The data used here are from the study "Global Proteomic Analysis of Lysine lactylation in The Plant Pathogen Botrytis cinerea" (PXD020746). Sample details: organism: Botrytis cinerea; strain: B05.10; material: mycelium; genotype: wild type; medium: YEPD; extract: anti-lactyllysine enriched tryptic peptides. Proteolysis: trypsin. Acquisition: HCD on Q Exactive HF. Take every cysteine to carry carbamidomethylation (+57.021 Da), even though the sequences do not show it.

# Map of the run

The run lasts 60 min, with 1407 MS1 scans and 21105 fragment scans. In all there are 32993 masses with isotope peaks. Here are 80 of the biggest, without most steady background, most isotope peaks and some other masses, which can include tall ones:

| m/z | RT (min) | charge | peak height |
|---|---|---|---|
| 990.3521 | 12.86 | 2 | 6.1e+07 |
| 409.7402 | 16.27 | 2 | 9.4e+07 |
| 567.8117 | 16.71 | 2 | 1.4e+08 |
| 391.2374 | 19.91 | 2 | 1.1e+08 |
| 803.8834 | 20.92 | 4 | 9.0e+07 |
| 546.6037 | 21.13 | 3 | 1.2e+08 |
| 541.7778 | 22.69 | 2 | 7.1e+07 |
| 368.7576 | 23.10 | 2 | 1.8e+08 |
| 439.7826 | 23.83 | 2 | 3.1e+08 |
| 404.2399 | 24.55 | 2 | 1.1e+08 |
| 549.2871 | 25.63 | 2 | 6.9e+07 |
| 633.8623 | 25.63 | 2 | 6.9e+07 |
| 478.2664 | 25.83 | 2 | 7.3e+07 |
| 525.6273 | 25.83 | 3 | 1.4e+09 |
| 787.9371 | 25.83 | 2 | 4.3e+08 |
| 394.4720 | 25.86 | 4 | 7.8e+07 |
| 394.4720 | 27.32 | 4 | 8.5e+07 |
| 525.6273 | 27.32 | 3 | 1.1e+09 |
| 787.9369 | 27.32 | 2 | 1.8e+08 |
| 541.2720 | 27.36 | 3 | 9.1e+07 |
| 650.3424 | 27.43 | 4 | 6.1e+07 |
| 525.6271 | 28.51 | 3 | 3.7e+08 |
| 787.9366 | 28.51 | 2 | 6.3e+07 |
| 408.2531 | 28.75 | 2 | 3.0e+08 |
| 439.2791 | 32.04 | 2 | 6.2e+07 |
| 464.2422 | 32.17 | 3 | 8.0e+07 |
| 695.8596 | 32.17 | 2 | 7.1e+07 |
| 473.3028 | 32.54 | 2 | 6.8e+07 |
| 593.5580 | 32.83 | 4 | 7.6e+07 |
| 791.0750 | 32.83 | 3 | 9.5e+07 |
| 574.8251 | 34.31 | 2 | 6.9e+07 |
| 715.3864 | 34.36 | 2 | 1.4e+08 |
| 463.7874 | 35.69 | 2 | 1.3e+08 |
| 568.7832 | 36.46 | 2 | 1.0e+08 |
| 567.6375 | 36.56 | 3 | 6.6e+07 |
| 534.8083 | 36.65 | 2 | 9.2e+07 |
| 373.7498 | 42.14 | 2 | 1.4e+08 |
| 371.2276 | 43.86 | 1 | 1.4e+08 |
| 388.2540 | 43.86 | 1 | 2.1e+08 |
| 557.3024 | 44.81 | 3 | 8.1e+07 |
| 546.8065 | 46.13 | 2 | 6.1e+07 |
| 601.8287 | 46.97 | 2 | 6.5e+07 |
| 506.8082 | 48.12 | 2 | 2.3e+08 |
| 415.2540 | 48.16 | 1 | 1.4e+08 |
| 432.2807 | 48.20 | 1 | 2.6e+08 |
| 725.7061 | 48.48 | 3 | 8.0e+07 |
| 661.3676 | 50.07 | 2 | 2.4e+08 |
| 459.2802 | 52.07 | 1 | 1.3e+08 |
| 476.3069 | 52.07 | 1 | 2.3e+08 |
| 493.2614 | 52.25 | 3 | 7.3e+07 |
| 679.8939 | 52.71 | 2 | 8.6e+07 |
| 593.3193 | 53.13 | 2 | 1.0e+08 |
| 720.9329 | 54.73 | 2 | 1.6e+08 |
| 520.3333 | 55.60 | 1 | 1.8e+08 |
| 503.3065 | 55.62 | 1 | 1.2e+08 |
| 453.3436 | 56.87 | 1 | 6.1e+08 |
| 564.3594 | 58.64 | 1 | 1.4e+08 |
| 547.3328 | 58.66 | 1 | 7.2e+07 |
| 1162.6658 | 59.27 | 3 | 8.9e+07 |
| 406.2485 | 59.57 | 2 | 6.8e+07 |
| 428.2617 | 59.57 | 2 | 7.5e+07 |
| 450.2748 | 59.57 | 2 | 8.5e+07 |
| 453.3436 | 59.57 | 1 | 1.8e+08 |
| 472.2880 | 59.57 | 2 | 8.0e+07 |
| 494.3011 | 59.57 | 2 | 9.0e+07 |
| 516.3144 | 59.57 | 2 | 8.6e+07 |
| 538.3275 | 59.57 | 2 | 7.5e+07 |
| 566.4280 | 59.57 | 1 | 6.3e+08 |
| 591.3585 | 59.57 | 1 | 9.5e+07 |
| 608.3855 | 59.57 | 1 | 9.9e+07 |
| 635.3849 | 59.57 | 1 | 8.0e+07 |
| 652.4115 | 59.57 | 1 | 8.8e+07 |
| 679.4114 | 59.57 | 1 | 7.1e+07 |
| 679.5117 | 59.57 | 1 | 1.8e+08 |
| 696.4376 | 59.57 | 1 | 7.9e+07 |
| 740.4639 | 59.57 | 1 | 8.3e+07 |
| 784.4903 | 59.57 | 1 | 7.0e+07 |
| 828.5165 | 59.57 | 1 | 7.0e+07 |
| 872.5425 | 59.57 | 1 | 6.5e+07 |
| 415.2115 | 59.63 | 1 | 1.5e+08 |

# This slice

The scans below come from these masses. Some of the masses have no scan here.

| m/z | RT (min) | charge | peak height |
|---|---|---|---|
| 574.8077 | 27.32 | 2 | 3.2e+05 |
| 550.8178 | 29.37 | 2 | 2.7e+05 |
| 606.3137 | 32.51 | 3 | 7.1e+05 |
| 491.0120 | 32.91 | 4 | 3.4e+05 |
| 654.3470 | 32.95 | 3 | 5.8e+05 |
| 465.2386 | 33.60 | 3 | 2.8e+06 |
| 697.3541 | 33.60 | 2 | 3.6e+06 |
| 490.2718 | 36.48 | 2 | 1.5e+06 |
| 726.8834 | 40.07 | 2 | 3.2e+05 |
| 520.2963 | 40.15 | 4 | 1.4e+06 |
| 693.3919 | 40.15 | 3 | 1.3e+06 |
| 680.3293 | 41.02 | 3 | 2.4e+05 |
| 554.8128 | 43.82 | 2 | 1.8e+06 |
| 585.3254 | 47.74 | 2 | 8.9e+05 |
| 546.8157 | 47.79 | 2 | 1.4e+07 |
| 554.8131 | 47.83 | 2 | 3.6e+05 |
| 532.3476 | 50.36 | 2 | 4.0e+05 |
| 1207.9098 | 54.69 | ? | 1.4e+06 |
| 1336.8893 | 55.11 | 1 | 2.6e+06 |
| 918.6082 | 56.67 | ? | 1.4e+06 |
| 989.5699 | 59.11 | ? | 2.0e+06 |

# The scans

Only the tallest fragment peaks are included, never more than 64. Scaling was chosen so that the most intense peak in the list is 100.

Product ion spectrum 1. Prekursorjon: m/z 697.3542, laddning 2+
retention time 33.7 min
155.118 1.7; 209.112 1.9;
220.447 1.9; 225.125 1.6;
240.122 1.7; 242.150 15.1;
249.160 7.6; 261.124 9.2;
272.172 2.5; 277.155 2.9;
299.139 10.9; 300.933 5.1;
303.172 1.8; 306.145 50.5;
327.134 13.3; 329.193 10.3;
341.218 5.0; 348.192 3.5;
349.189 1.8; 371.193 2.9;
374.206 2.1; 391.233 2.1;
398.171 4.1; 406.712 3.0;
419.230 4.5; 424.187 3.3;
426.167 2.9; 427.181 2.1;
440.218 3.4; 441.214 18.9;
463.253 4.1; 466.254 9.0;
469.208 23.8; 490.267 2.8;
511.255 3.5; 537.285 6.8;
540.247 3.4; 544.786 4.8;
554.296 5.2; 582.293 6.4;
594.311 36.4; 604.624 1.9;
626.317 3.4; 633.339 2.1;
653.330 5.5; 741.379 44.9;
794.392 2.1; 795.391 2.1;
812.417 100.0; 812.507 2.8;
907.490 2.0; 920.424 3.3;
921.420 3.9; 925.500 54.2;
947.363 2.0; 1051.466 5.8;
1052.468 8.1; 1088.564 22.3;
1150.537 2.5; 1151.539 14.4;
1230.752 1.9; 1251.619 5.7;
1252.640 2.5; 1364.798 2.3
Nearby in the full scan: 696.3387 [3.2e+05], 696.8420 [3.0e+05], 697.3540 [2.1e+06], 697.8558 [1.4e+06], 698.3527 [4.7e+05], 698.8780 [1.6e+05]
Potential peptides:
- AAYYIAFGAHGPR (high)
Peaks accounted for: 249.160 internal-YI-CO; 272.172 y2; 277.155 internal-YI; 299.139 internal-YY-CO; 306.145 b3; 327.134 internal-YY; 329.193 y3; 348.192 internal-YIA; 371.193 y7++; 398.171 internal-AYY; 406.712 y8++; 440.218 internal-YYI; 441.214 a4; 463.253 y9++; 466.254 y4; 469.208 b4; 511.255 internal-AYYI; 537.285 y5; 544.786 y10++; 554.296 a5; 582.293 b5; 594.311 y6; 626.317 y11++; 653.330 b6; 741.379 y7; 795.391 y8-NH3; 812.417 y8; 925.500 y9; 1088.564 y10; 1251.619 y11
Probably mixed in: IQVMCQLQESR, 2+, precursor 696.34. Ions: 242.150 b2; 341.218 b3; 920.424 y7; 1051.466 y8; 1150.537 y9

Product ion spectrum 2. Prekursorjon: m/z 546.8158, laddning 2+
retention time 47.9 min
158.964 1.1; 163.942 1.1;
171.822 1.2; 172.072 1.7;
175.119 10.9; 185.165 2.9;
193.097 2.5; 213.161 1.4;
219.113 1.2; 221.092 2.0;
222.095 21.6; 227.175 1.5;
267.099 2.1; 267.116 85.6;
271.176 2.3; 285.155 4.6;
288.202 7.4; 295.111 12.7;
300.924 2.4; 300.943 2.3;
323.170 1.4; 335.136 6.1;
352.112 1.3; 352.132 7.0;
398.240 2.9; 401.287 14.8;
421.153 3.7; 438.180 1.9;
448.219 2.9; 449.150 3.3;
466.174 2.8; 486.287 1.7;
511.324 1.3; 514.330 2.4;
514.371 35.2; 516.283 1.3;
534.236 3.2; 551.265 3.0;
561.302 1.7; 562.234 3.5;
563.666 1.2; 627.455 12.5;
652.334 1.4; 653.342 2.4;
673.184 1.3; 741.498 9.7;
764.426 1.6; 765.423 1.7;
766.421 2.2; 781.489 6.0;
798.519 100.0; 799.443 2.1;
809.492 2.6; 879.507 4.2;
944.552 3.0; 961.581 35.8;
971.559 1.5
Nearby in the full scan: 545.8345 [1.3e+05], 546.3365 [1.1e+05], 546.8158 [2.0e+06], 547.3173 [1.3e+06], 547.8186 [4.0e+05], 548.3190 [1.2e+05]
Potential peptides:
- MYGNIIILR (high)
Peaks accounted for: 172.072 internal-GN; 175.119 y1; 193.097 internal-YG-CO; 221.092 internal-YG; 227.175 internal-II; 267.116 a2; 271.176 y2-NH3; 285.155 internal-GNI; 288.202 y2; 295.111 b2; 335.136 internal-YGN; 352.132 b3; 398.240 internal-GNII; 401.287 y3; 438.180 a4; 448.219 internal-YGNI; 449.150 b4-NH3; 466.174 b4; 514.371 y4; 562.234 b5-NH3; 627.455 y5; 741.498 y6; 781.489 y7-NH3; 798.519 y7; 944.552 y8-NH3; 961.581 y8

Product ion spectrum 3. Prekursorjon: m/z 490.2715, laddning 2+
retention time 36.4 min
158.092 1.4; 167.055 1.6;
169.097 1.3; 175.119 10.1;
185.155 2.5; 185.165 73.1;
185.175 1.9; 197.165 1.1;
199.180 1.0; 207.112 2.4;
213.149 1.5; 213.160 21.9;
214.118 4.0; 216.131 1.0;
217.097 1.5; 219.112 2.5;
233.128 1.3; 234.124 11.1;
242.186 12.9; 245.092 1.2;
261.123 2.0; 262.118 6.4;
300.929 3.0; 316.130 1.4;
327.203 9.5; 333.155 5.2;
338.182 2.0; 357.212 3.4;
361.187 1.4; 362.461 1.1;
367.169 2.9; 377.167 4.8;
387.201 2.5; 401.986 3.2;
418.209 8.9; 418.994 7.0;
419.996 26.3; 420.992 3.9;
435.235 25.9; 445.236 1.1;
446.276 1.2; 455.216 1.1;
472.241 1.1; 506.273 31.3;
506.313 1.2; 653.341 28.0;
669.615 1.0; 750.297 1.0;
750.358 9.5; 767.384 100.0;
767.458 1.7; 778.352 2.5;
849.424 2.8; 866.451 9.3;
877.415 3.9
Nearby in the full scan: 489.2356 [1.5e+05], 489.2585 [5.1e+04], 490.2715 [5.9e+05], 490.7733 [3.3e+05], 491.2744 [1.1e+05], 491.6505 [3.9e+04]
Potential peptides:
- LVNFAPYR (high)
Peaks accounted for: 158.092 y1-NH3; 169.097 internal-AP; 175.119 y1; 185.165 a2; 213.160 b2; 214.118 internal-VN; 219.112 internal-FA; 233.128 internal-PY-CO; 234.124 internal-NF-CO; 261.123 internal-PY; 262.118 internal-NF; 327.203 b3; 333.155 internal-NFA; 338.182 y2; 361.187 internal-VNF; 418.209 y3-NH3; 435.235 y3; 506.273 y4; 653.341 y5; 750.358 y6-NH3; 767.384 y6; 849.424 y7-NH3; 866.451 y7

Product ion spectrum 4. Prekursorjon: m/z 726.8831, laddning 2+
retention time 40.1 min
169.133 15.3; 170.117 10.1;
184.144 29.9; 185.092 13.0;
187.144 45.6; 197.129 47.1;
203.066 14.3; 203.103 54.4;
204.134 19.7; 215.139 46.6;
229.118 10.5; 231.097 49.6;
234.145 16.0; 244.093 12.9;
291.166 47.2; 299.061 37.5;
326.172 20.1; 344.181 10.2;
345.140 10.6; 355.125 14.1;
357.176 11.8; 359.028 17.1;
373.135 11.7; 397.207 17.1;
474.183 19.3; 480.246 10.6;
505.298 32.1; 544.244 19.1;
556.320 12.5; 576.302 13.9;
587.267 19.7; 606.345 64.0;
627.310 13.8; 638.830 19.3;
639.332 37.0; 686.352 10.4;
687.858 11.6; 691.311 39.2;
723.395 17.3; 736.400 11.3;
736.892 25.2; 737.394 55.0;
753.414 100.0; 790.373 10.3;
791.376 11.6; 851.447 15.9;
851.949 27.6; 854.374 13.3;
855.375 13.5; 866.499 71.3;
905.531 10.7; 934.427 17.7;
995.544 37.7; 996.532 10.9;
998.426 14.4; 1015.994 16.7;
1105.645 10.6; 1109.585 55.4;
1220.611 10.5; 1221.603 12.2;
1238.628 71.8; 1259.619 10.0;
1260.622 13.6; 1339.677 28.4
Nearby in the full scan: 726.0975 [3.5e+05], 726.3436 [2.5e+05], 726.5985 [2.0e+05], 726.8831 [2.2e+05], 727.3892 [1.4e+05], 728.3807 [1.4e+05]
Potential peptides:
- ITENELFTK(+86.04)SGK (fairly high)
Peaks accounted for: 187.144 a2; 197.129 b2-H2O; 203.103 internal-TE-CO; 204.134 y2; 215.139 b2; 231.097 internal-TE; 244.093 internal-EN; 291.166 y3; 326.172 b3-H2O; 344.181 b3; 345.140 internal-TEN; 355.125 internal-ENE-H2O; 357.176 internal-NEL; 373.135 internal-ENE; 474.183 internal-TENE; 505.298 y4; 587.267 b5; 606.345 y5; 753.414 y6; 866.499 y7; 995.544 y8; 1109.585 y9; 1220.611 y10-H2O; 1221.603 y10-NH3; 1238.628 y10; 1339.677 y11

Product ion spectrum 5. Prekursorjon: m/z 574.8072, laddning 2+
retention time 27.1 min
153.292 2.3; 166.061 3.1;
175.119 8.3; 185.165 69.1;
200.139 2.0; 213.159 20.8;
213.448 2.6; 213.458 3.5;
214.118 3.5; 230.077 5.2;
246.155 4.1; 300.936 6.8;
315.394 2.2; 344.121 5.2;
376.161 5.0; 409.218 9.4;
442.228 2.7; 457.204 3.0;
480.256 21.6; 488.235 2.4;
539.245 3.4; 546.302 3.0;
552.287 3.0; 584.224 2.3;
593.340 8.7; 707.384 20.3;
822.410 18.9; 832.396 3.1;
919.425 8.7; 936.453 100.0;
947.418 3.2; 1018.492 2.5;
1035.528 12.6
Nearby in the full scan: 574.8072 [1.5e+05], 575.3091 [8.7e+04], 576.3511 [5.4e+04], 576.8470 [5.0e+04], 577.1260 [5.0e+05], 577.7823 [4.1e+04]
Potential peptides:
- IVNDNLAYAR (high)
Peaks accounted for: 175.119 y1; 185.165 a2; 213.159 b2; 214.118 internal-VN; 230.077 internal-ND; 246.155 y2; 344.121 internal-NDN; 409.218 y3; 442.228 b4; 457.204 internal-NDNL; 480.256 y4; 539.245 b5-NH3; 593.340 y5; 707.384 y6; 822.410 y7; 919.425 y8-NH3; 936.453 y8; 1018.492 y9-NH3; 1035.528 y9

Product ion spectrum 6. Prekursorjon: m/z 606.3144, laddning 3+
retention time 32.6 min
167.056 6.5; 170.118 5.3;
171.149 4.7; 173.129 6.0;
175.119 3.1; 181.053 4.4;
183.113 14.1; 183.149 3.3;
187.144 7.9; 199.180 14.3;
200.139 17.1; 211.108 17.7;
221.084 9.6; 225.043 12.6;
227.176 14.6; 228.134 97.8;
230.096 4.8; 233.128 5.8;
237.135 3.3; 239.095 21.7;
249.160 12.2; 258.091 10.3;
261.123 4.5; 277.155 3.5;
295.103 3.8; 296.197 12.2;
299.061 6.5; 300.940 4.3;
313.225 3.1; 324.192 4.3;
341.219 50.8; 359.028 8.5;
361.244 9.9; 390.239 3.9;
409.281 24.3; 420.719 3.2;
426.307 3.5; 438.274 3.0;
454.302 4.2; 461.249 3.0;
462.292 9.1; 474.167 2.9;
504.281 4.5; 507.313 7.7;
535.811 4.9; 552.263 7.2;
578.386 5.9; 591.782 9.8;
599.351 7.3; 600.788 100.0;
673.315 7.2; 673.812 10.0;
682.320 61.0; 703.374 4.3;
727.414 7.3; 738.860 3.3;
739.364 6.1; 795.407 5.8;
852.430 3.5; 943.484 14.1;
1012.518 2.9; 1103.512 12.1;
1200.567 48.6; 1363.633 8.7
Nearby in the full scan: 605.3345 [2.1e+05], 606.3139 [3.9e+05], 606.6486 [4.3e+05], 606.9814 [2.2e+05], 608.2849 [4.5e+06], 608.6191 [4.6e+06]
Potential peptides:
- INLIYPCSEQHTK(+86.04)K (fairly high)
Peaks accounted for: 199.180 internal-LI-CO; 200.139 a2; 211.108 b2-NH3; 227.176 internal-LI; 228.134 b2; 230.096 internal-PC-CO; 233.128 internal-YP-CO; 249.160 internal-IY-CO; 258.091 internal-PC; 261.123 internal-YP; 277.155 internal-IY; 313.225 a3; 324.192 b3-NH3; 341.219 b3; 361.244 y2; 390.239 internal-LIY; 426.307 a4; 454.302 b4; 462.292 y3; 474.167 internal-PCSE; 504.281 internal-NLIY; 552.263 y8++; 591.782 y9-H2O++; 599.351 y4; 600.788 y9++; 673.315 y10-H2O++; 673.812 y10-NH3++; 682.320 y10++; 727.414 y5; 738.860 y11++; 795.407 y12++; 852.430 y13++; 943.484 y7; 1103.512 y8; 1200.567 y9; 1363.633 y10

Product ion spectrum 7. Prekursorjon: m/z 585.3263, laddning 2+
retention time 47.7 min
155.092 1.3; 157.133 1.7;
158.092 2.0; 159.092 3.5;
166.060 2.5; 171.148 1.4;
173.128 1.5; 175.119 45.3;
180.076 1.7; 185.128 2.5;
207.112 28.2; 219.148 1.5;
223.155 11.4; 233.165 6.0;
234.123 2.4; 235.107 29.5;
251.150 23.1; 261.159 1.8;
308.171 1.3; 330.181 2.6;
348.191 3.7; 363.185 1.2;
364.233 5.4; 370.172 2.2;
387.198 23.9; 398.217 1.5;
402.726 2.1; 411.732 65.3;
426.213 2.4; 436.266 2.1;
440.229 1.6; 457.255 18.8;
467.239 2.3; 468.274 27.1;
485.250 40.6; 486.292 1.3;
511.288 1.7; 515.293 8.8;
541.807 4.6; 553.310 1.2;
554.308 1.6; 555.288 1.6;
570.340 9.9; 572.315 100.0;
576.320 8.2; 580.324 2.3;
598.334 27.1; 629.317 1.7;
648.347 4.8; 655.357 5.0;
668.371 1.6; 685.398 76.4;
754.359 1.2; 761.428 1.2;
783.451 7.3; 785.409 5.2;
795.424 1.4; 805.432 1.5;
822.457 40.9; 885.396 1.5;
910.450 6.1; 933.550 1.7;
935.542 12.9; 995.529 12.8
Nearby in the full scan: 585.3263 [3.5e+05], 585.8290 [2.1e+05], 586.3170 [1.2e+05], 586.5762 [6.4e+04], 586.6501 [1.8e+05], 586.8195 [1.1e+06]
Potential peptides:
- SFLHLGKPDR (high)
Peaks accounted for: 158.092 y1-NH3; 175.119 y1; 207.112 a2; 223.155 internal-LH-CO; 233.165 internal-FL-CO; 235.107 b2; 251.150 internal-LH; 261.159 internal-FL; 308.171 internal-HLG; 330.181 b3-H2O; 348.191 b3; 364.233 internal-LHL; 370.172 y3-NH3; 387.198 y3; 398.217 internal-FLH; 402.726 y7-H2O++; 411.732 y7++; 436.266 internal-HLGK; 457.255 a4; 467.239 b4-H2O; 468.274 y8++; 485.250 b4; 515.293 y4; 541.807 y9++; 554.308 y5-H2O; 555.288 y5-NH3; 570.340 a5; 572.315 y5; 576.320 precursor-H2O++; 580.324 b5-H2O; 598.334 b5; 655.357 b6; 668.371 y6-NH3; 685.398 y6; 783.451 b7; 805.432 y7-NH3; 822.457 y7; 935.542 y8; 995.529 b9

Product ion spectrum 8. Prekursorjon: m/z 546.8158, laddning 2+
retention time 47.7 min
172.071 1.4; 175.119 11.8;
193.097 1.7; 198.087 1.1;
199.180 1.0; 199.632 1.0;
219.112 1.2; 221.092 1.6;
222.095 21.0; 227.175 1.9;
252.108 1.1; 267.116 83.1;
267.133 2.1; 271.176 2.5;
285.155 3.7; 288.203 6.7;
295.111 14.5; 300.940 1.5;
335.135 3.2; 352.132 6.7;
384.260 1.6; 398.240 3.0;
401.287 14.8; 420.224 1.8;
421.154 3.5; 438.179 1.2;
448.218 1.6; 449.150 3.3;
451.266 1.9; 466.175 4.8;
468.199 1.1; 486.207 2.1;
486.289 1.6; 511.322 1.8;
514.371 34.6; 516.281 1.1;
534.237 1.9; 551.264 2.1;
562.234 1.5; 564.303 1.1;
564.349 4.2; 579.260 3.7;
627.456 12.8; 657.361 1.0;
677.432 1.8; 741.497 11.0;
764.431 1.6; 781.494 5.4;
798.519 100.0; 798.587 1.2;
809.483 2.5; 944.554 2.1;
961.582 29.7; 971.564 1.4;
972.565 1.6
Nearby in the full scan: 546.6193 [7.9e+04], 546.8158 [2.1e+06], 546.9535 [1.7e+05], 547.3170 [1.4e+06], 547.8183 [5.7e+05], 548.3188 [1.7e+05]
The same precursor as scan 2 and at about the same time. Recurring here: that scan's y1, y2, y3, y4, y5, y6, y7 and y8.
Potential peptides:
- MYGNIIILR (high)
Peaks accounted for: 172.071 internal-GN; 175.119 y1; 193.097 internal-YG-CO; 199.180 internal-II-CO; 221.092 internal-YG; 227.175 internal-II; 267.116 a2; 271.176 y2-NH3; 285.155 internal-GNI; 288.203 y2; 295.111 b2; 335.135 internal-YGN; 352.132 b3; 384.260 y3-NH3; 398.240 internal-GNII; 401.287 y3; 438.179 a4; 448.218 internal-YGNI; 449.150 b4-NH3; 466.175 b4; 514.371 y4; 551.264 a5; 562.234 b5-NH3; 579.260 b5; 627.456 y5; 741.497 y6; 781.494 y7-NH3; 798.519 y7; 944.554 y8-NH3; 961.582 y8

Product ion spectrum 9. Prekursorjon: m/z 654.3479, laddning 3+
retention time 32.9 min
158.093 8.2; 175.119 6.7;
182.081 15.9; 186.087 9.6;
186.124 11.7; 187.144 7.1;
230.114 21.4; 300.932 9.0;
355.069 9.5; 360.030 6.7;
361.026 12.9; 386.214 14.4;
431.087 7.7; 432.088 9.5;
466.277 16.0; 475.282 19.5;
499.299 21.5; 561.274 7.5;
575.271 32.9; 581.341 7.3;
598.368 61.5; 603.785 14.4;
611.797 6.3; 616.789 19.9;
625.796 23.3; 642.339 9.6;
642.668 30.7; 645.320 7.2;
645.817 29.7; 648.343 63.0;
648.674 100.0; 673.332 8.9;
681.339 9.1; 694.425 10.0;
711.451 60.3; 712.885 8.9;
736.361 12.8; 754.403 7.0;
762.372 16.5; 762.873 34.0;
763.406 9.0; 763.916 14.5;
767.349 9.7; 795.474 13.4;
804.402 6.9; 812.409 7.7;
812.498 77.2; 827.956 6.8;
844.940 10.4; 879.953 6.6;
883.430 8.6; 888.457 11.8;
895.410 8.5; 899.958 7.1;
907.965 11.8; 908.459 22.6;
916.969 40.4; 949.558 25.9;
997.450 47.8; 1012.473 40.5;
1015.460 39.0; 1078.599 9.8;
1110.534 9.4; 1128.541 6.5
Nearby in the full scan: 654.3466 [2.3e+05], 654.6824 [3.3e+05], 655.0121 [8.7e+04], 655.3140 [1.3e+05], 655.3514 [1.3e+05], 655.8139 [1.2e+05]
Potential peptides:
- KGSYTAQFEHTIVLRPN (high)
Peaks accounted for: 186.124 b2; 230.114 y2; 386.214 y3; 466.277 y8-H2O++; 475.282 y8++; 499.299 y4; 575.271 b10++; 581.341 y5-NH3; 598.368 y5; 616.789 b11-H2O++; 625.796 b11++; 648.343 precursor-H2O+++; 648.674 precursor-NH3+++; 673.332 b12-H2O++; 694.425 y6-NH3; 711.451 y6; 712.885 y12++; 736.361 b7; 754.403 y13-H2O++; 763.406 y13++; 795.474 y7-NH3; 812.498 y7; 844.940 y14++; 883.430 b8; 888.457 y15++; 907.965 y16-H2O++; 908.459 y16-NH3++; 916.969 y16++; 949.558 y8; 1012.473 b9; 1078.599 y9

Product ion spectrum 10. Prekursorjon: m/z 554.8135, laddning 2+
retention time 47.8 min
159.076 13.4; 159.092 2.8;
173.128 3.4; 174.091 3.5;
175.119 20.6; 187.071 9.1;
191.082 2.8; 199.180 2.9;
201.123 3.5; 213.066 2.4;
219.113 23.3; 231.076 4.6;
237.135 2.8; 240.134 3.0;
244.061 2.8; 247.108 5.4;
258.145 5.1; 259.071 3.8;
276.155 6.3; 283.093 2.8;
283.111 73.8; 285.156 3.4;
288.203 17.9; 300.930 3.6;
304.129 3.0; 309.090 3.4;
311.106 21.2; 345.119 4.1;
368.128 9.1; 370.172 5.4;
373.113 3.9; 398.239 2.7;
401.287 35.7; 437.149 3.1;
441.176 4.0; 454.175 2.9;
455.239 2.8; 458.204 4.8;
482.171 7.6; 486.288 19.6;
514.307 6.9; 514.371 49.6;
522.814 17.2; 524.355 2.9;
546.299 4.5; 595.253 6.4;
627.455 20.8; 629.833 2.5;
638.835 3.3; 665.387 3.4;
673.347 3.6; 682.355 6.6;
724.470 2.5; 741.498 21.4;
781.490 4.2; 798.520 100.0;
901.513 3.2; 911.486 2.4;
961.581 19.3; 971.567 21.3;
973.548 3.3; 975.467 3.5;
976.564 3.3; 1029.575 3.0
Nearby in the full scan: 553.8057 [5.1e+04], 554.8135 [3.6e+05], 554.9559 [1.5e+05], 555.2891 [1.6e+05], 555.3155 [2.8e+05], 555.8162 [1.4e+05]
Against scan 2, this peptide measures about 16.00 Da heavier. Recurring here: scan 2's y1, y2, y3, y4, y5, y6, y7 and y8. Moved by the same mass: scan 2's b2 to 311.106, b3 to 368.128, b4 to 482.171.
Potential peptides:
- M(+15.99)YGNIIILR (high)
Peaks accounted for: 175.119 y1; 247.108 b2-CH4SO; 283.111 a2; 285.156 internal-GNI; 288.203 y2; 304.129 b3-CH4SO; 311.106 b2; 368.128 b3; 398.239 internal-GNII; 401.287 y3; 454.175 a4; 482.171 b4; 514.371 y4; 522.814 precursor-CH4SO++; 546.299 precursor-NH3++; 595.253 b5; 627.455 y5; 724.470 y6-NH3; 741.498 y6; 781.490 y7-NH3; 798.520 y7; 961.581 y8

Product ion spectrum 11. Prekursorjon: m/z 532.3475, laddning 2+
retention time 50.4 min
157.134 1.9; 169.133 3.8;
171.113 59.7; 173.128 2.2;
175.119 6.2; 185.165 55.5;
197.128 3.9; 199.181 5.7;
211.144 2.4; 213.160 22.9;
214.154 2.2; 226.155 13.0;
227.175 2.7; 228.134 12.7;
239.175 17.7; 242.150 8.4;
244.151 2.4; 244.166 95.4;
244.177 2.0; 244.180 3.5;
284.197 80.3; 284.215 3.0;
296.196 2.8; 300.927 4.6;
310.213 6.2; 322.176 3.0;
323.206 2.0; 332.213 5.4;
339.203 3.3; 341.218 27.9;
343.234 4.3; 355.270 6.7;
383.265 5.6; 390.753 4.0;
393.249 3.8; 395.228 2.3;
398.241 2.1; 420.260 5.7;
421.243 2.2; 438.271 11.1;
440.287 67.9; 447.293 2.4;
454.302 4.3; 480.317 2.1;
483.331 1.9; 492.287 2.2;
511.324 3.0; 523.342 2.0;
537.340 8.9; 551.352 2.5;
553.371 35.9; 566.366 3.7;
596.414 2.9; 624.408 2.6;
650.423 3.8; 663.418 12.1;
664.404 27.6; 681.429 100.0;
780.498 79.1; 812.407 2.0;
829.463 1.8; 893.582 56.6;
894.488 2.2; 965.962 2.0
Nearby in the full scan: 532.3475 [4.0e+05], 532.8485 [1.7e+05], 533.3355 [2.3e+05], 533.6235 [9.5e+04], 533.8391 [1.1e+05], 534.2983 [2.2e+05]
Potential peptides:
- GILVQLPVPK (high)
Peaks accounted for: 169.133 internal-PV-CO; 171.113 b2; 185.165 internal-LV-CO; 197.128 internal-PV; 199.181 internal-IL-CO; 211.144 internal-LP; 213.160 internal-LV; 214.154 internal-QL-CO; 226.155 y2-H2O; 227.175 internal-IL; 228.134 internal-VQ; 242.150 internal-QL; 244.166 y2; 284.197 b3; 310.213 internal-LPV; 339.203 internal-QLP; 341.218 y6++; 343.234 y3; 355.270 a4; 383.265 b4; 390.753 y7++; 438.271 internal-VQLP; 440.287 y4; 447.293 y8++; 454.302 internal-ILVQ; 483.331 a5; 511.324 b5; 523.342 precursor-H2O++; 553.371 y5; 596.414 a6; 624.408 b6; 664.404 y6-NH3; 681.429 y6; 780.498 y7; 893.582 y8

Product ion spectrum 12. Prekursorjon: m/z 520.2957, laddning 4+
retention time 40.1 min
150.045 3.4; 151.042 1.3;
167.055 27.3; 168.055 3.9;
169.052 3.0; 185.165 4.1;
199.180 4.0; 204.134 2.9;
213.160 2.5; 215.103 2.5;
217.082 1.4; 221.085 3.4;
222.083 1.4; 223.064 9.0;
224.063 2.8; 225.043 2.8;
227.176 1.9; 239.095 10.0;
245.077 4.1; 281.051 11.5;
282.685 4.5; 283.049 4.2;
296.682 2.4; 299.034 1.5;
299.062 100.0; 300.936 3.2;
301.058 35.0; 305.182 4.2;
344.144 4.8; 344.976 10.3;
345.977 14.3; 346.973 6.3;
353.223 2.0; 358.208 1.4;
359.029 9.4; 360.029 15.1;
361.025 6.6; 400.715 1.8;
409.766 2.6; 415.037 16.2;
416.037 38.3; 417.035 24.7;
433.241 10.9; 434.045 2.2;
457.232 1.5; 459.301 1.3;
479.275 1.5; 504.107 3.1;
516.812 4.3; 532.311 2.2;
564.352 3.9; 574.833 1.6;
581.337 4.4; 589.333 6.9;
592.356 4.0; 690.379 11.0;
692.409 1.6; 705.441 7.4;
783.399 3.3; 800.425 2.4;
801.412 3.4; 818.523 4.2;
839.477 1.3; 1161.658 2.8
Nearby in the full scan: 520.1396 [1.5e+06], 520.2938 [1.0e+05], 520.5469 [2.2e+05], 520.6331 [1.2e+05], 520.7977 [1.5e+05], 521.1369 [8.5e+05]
Potential peptides:
- KHNVLLIVDEVQTGVGATGK (high)
Peaks accounted for: 204.134 y2; 296.682 b5++; 305.182 y3; 353.223 b6++; 358.208 y4-H2O; 400.715 y9-H2O++; 409.766 b7++; 433.241 y5; 459.301 b8++; 479.275 b4; 516.812 b9++; 532.311 y6; 581.337 b10++; 589.333 y7; 592.356 b5; 690.379 y8; 705.441 b6; 800.425 y9-H2O; 801.412 y9-NH3; 818.523 b7; 1161.658 b10

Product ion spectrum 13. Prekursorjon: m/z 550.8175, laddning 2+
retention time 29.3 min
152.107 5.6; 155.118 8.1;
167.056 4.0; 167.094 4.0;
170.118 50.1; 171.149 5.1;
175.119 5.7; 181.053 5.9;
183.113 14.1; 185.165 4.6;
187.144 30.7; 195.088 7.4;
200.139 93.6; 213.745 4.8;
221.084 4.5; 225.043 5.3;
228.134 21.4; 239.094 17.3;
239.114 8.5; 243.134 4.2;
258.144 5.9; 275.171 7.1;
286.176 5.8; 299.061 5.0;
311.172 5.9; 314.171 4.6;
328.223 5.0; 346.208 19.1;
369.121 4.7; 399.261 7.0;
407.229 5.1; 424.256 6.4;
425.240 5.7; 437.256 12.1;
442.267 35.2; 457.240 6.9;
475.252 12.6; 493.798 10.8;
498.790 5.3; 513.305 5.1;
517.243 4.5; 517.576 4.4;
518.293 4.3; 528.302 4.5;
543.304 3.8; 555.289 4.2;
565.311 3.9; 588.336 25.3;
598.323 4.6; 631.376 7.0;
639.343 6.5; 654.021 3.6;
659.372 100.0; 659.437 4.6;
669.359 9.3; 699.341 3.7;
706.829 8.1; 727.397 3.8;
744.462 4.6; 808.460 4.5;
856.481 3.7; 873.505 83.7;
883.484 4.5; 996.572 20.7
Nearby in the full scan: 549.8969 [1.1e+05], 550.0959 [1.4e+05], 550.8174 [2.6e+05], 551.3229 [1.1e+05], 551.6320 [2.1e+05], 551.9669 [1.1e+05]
Potential peptides:
- NLK(+86.04)ALEAQK (fairly high)
Peaks accounted for: 200.139 a2; 228.134 b2; 243.134 internal-LE; 258.144 y2-NH3; 275.171 y2; 286.176 internal-K(+86.04)A; 314.171 internal-ALE; 328.223 internal-LK(+86.04); 346.208 y3; 399.261 internal-LK(+86.04)A; 424.256 b3-H2O; 425.240 b3-NH3; 437.256 y7++; 442.267 b3; 457.240 y4-H2O; 475.252 y4; 493.798 y8++; 513.305 b4; 528.302 internal-K(+86.04)ALE; 588.336 y5; 659.372 y6; 808.460 b7-H2O; 856.481 y7-NH3; 873.505 y7

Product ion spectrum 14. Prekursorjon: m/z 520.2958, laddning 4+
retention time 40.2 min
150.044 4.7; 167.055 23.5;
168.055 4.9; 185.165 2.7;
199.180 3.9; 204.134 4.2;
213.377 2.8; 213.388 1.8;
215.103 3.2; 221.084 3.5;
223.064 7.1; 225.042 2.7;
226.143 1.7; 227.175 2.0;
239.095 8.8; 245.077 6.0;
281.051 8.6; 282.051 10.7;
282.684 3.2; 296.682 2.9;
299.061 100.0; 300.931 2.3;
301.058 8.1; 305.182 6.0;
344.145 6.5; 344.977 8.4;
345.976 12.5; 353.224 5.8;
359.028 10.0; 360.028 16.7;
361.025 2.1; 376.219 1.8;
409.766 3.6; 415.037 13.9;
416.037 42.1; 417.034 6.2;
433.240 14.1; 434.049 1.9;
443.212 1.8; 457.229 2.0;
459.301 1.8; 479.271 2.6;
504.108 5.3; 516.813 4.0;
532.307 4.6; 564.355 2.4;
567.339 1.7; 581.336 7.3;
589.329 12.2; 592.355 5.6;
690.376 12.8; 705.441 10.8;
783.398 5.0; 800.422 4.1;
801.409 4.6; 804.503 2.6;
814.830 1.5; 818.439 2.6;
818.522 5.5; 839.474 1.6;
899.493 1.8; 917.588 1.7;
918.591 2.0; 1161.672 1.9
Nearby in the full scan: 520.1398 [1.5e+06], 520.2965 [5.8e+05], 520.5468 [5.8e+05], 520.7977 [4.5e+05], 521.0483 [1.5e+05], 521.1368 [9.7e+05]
The same precursor as scan 12 and at about the same time. Shared peaks include that scan's b10, b10++, y2, y3, y5, y6, y7 and y8.
Potential peptides:
- KHNVLLIVDEVQTGVGATGK (high)
Peaks accounted for: 204.134 y2; 296.682 b5++; 305.182 y3; 344.145 internal-VDE; 353.224 b6++; 376.219 y4; 409.766 b7++; 433.240 y5; 443.212 internal-VDEV; 457.229 internal-IVDE; 459.301 b8++; 479.271 b4; 516.813 b9++; 532.307 y6; 581.336 b10++; 589.329 y7; 592.355 b5; 690.376 y8; 705.441 b6; 800.422 y9-H2O; 801.409 y9-NH3; 818.439 y9; 818.522 b7; 899.493 y10-H2O; 917.588 b8; 1161.672 b10

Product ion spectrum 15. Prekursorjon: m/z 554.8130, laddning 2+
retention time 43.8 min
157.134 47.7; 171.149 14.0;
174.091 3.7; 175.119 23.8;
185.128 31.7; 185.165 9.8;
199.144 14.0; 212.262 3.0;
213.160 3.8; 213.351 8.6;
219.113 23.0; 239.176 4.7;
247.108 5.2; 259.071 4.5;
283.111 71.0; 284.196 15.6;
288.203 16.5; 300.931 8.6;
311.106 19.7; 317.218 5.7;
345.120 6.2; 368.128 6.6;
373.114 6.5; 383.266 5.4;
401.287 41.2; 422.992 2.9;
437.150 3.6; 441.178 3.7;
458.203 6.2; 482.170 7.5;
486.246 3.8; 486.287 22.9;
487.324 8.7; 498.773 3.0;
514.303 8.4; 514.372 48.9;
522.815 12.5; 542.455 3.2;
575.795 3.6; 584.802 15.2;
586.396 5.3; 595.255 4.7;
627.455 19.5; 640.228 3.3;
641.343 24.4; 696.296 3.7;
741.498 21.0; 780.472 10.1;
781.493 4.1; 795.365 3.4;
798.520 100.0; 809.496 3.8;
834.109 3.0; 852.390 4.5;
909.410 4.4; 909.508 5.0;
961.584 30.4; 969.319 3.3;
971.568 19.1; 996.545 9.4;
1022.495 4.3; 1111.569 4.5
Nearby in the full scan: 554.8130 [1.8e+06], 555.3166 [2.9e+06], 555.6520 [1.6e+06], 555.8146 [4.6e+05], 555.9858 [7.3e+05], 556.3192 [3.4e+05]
The same precursor as scan 10, but 4 min earlier. Shared peaks include scan 10's y1, y2, y3, y4, y5, y6, y7 and y8.
Potential peptides:
- M(+15.99)YGNIIILR (high)
Peaks accounted for: 175.119 y1; 247.108 b2-CH4SO; 283.111 a2; 288.203 y2; 311.106 b2; 368.128 b3; 401.287 y3; 482.170 b4; 514.372 y4; 522.815 precursor-CH4SO++; 595.255 b5; 627.455 y5; 741.498 y6; 781.493 y7-NH3; 798.520 y7; 961.584 y8
Probably mixed in: AIVVIGDSEGHVGLGIK, 3+, precursor 555.32. Ions: 185.128 b2; 284.196 b3; 317.218 y3; 383.266 b4; 487.324 y5; 586.396 y6; 780.472 y8; 996.545 y10; 1111.569 y11

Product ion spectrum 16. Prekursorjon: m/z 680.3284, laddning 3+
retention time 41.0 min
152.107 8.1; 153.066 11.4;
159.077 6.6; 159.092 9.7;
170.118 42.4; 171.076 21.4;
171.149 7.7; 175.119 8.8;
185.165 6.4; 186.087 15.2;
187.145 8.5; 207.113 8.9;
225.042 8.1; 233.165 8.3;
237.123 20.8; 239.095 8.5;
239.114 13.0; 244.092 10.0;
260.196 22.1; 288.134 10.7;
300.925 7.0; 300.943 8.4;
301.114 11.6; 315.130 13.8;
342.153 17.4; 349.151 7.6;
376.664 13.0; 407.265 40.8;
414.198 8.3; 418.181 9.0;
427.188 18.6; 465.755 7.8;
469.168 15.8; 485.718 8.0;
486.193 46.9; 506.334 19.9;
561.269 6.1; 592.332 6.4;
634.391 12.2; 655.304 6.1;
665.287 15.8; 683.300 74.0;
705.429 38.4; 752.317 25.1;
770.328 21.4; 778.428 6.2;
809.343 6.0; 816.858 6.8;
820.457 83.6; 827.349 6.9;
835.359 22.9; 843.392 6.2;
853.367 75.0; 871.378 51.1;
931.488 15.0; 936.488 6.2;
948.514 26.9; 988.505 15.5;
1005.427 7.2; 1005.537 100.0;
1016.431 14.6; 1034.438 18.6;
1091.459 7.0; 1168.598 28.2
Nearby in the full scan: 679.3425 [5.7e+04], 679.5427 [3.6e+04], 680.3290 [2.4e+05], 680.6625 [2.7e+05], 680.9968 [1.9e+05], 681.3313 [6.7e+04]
Potential peptides:
- HTDDK(+86.04)STYGQDAQVFLK (fairly high)
Peaks accounted for: 186.087 internal-GQ; 239.114 b2; 244.092 internal-QD; 260.196 y2; 301.114 internal-GQD; 315.130 internal-QDA; 342.153 b5++; 349.151 internal-YGQ; 376.664 b6-H2O++; 407.265 y3; 414.198 internal-DAQV; 427.188 b7-H2O++; 465.755 y8-H2O++; 469.168 b4; 506.334 y4; 634.391 y5; 655.304 a5; 665.287 b5-H2O; 683.300 b5; 705.429 y6; 752.317 b6-H2O; 770.328 b6; 816.858 b14++; 820.457 y7; 853.367 b7-H2O; 871.378 b7; 931.488 y8-NH3; 948.514 y8; 988.505 y9-NH3; 1005.537 y9; 1016.431 b8-H2O; 1034.438 b8; 1091.459 b9; 1168.598 y10

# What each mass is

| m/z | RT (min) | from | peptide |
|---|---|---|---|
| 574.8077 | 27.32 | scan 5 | IVNDNLAYAR |
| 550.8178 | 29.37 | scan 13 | NLK(+86.04)ALEAQK |
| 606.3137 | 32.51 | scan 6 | INLIYPCSEQHTK(+86.04)K |
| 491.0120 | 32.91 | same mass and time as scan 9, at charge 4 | KGSYTAQFEHTIVLRPN |
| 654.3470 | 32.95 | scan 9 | KGSYTAQFEHTIVLRPN |
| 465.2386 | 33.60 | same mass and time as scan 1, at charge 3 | AAYYIAFGAHGPR |
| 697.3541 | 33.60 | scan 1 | AAYYIAFGAHGPR |
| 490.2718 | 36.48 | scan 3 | LVNFAPYR |
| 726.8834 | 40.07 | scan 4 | ITENELFTK(+86.04)SGK |
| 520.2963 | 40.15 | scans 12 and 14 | KHNVLLIVDEVQTGVGATGK |
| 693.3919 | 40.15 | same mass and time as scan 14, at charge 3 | KHNVLLIVDEVQTGVGATGK |
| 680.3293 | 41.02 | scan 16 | HTDDK(+86.04)STYGQDAQVFLK |
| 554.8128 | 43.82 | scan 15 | M(+15.99)YGNIIILR |
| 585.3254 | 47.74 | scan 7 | SFLHLGKPDR |
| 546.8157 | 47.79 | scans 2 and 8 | MYGNIIILR |
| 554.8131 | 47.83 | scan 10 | M(+15.99)YGNIIILR |
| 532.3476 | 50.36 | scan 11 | GILVQLPVPK |
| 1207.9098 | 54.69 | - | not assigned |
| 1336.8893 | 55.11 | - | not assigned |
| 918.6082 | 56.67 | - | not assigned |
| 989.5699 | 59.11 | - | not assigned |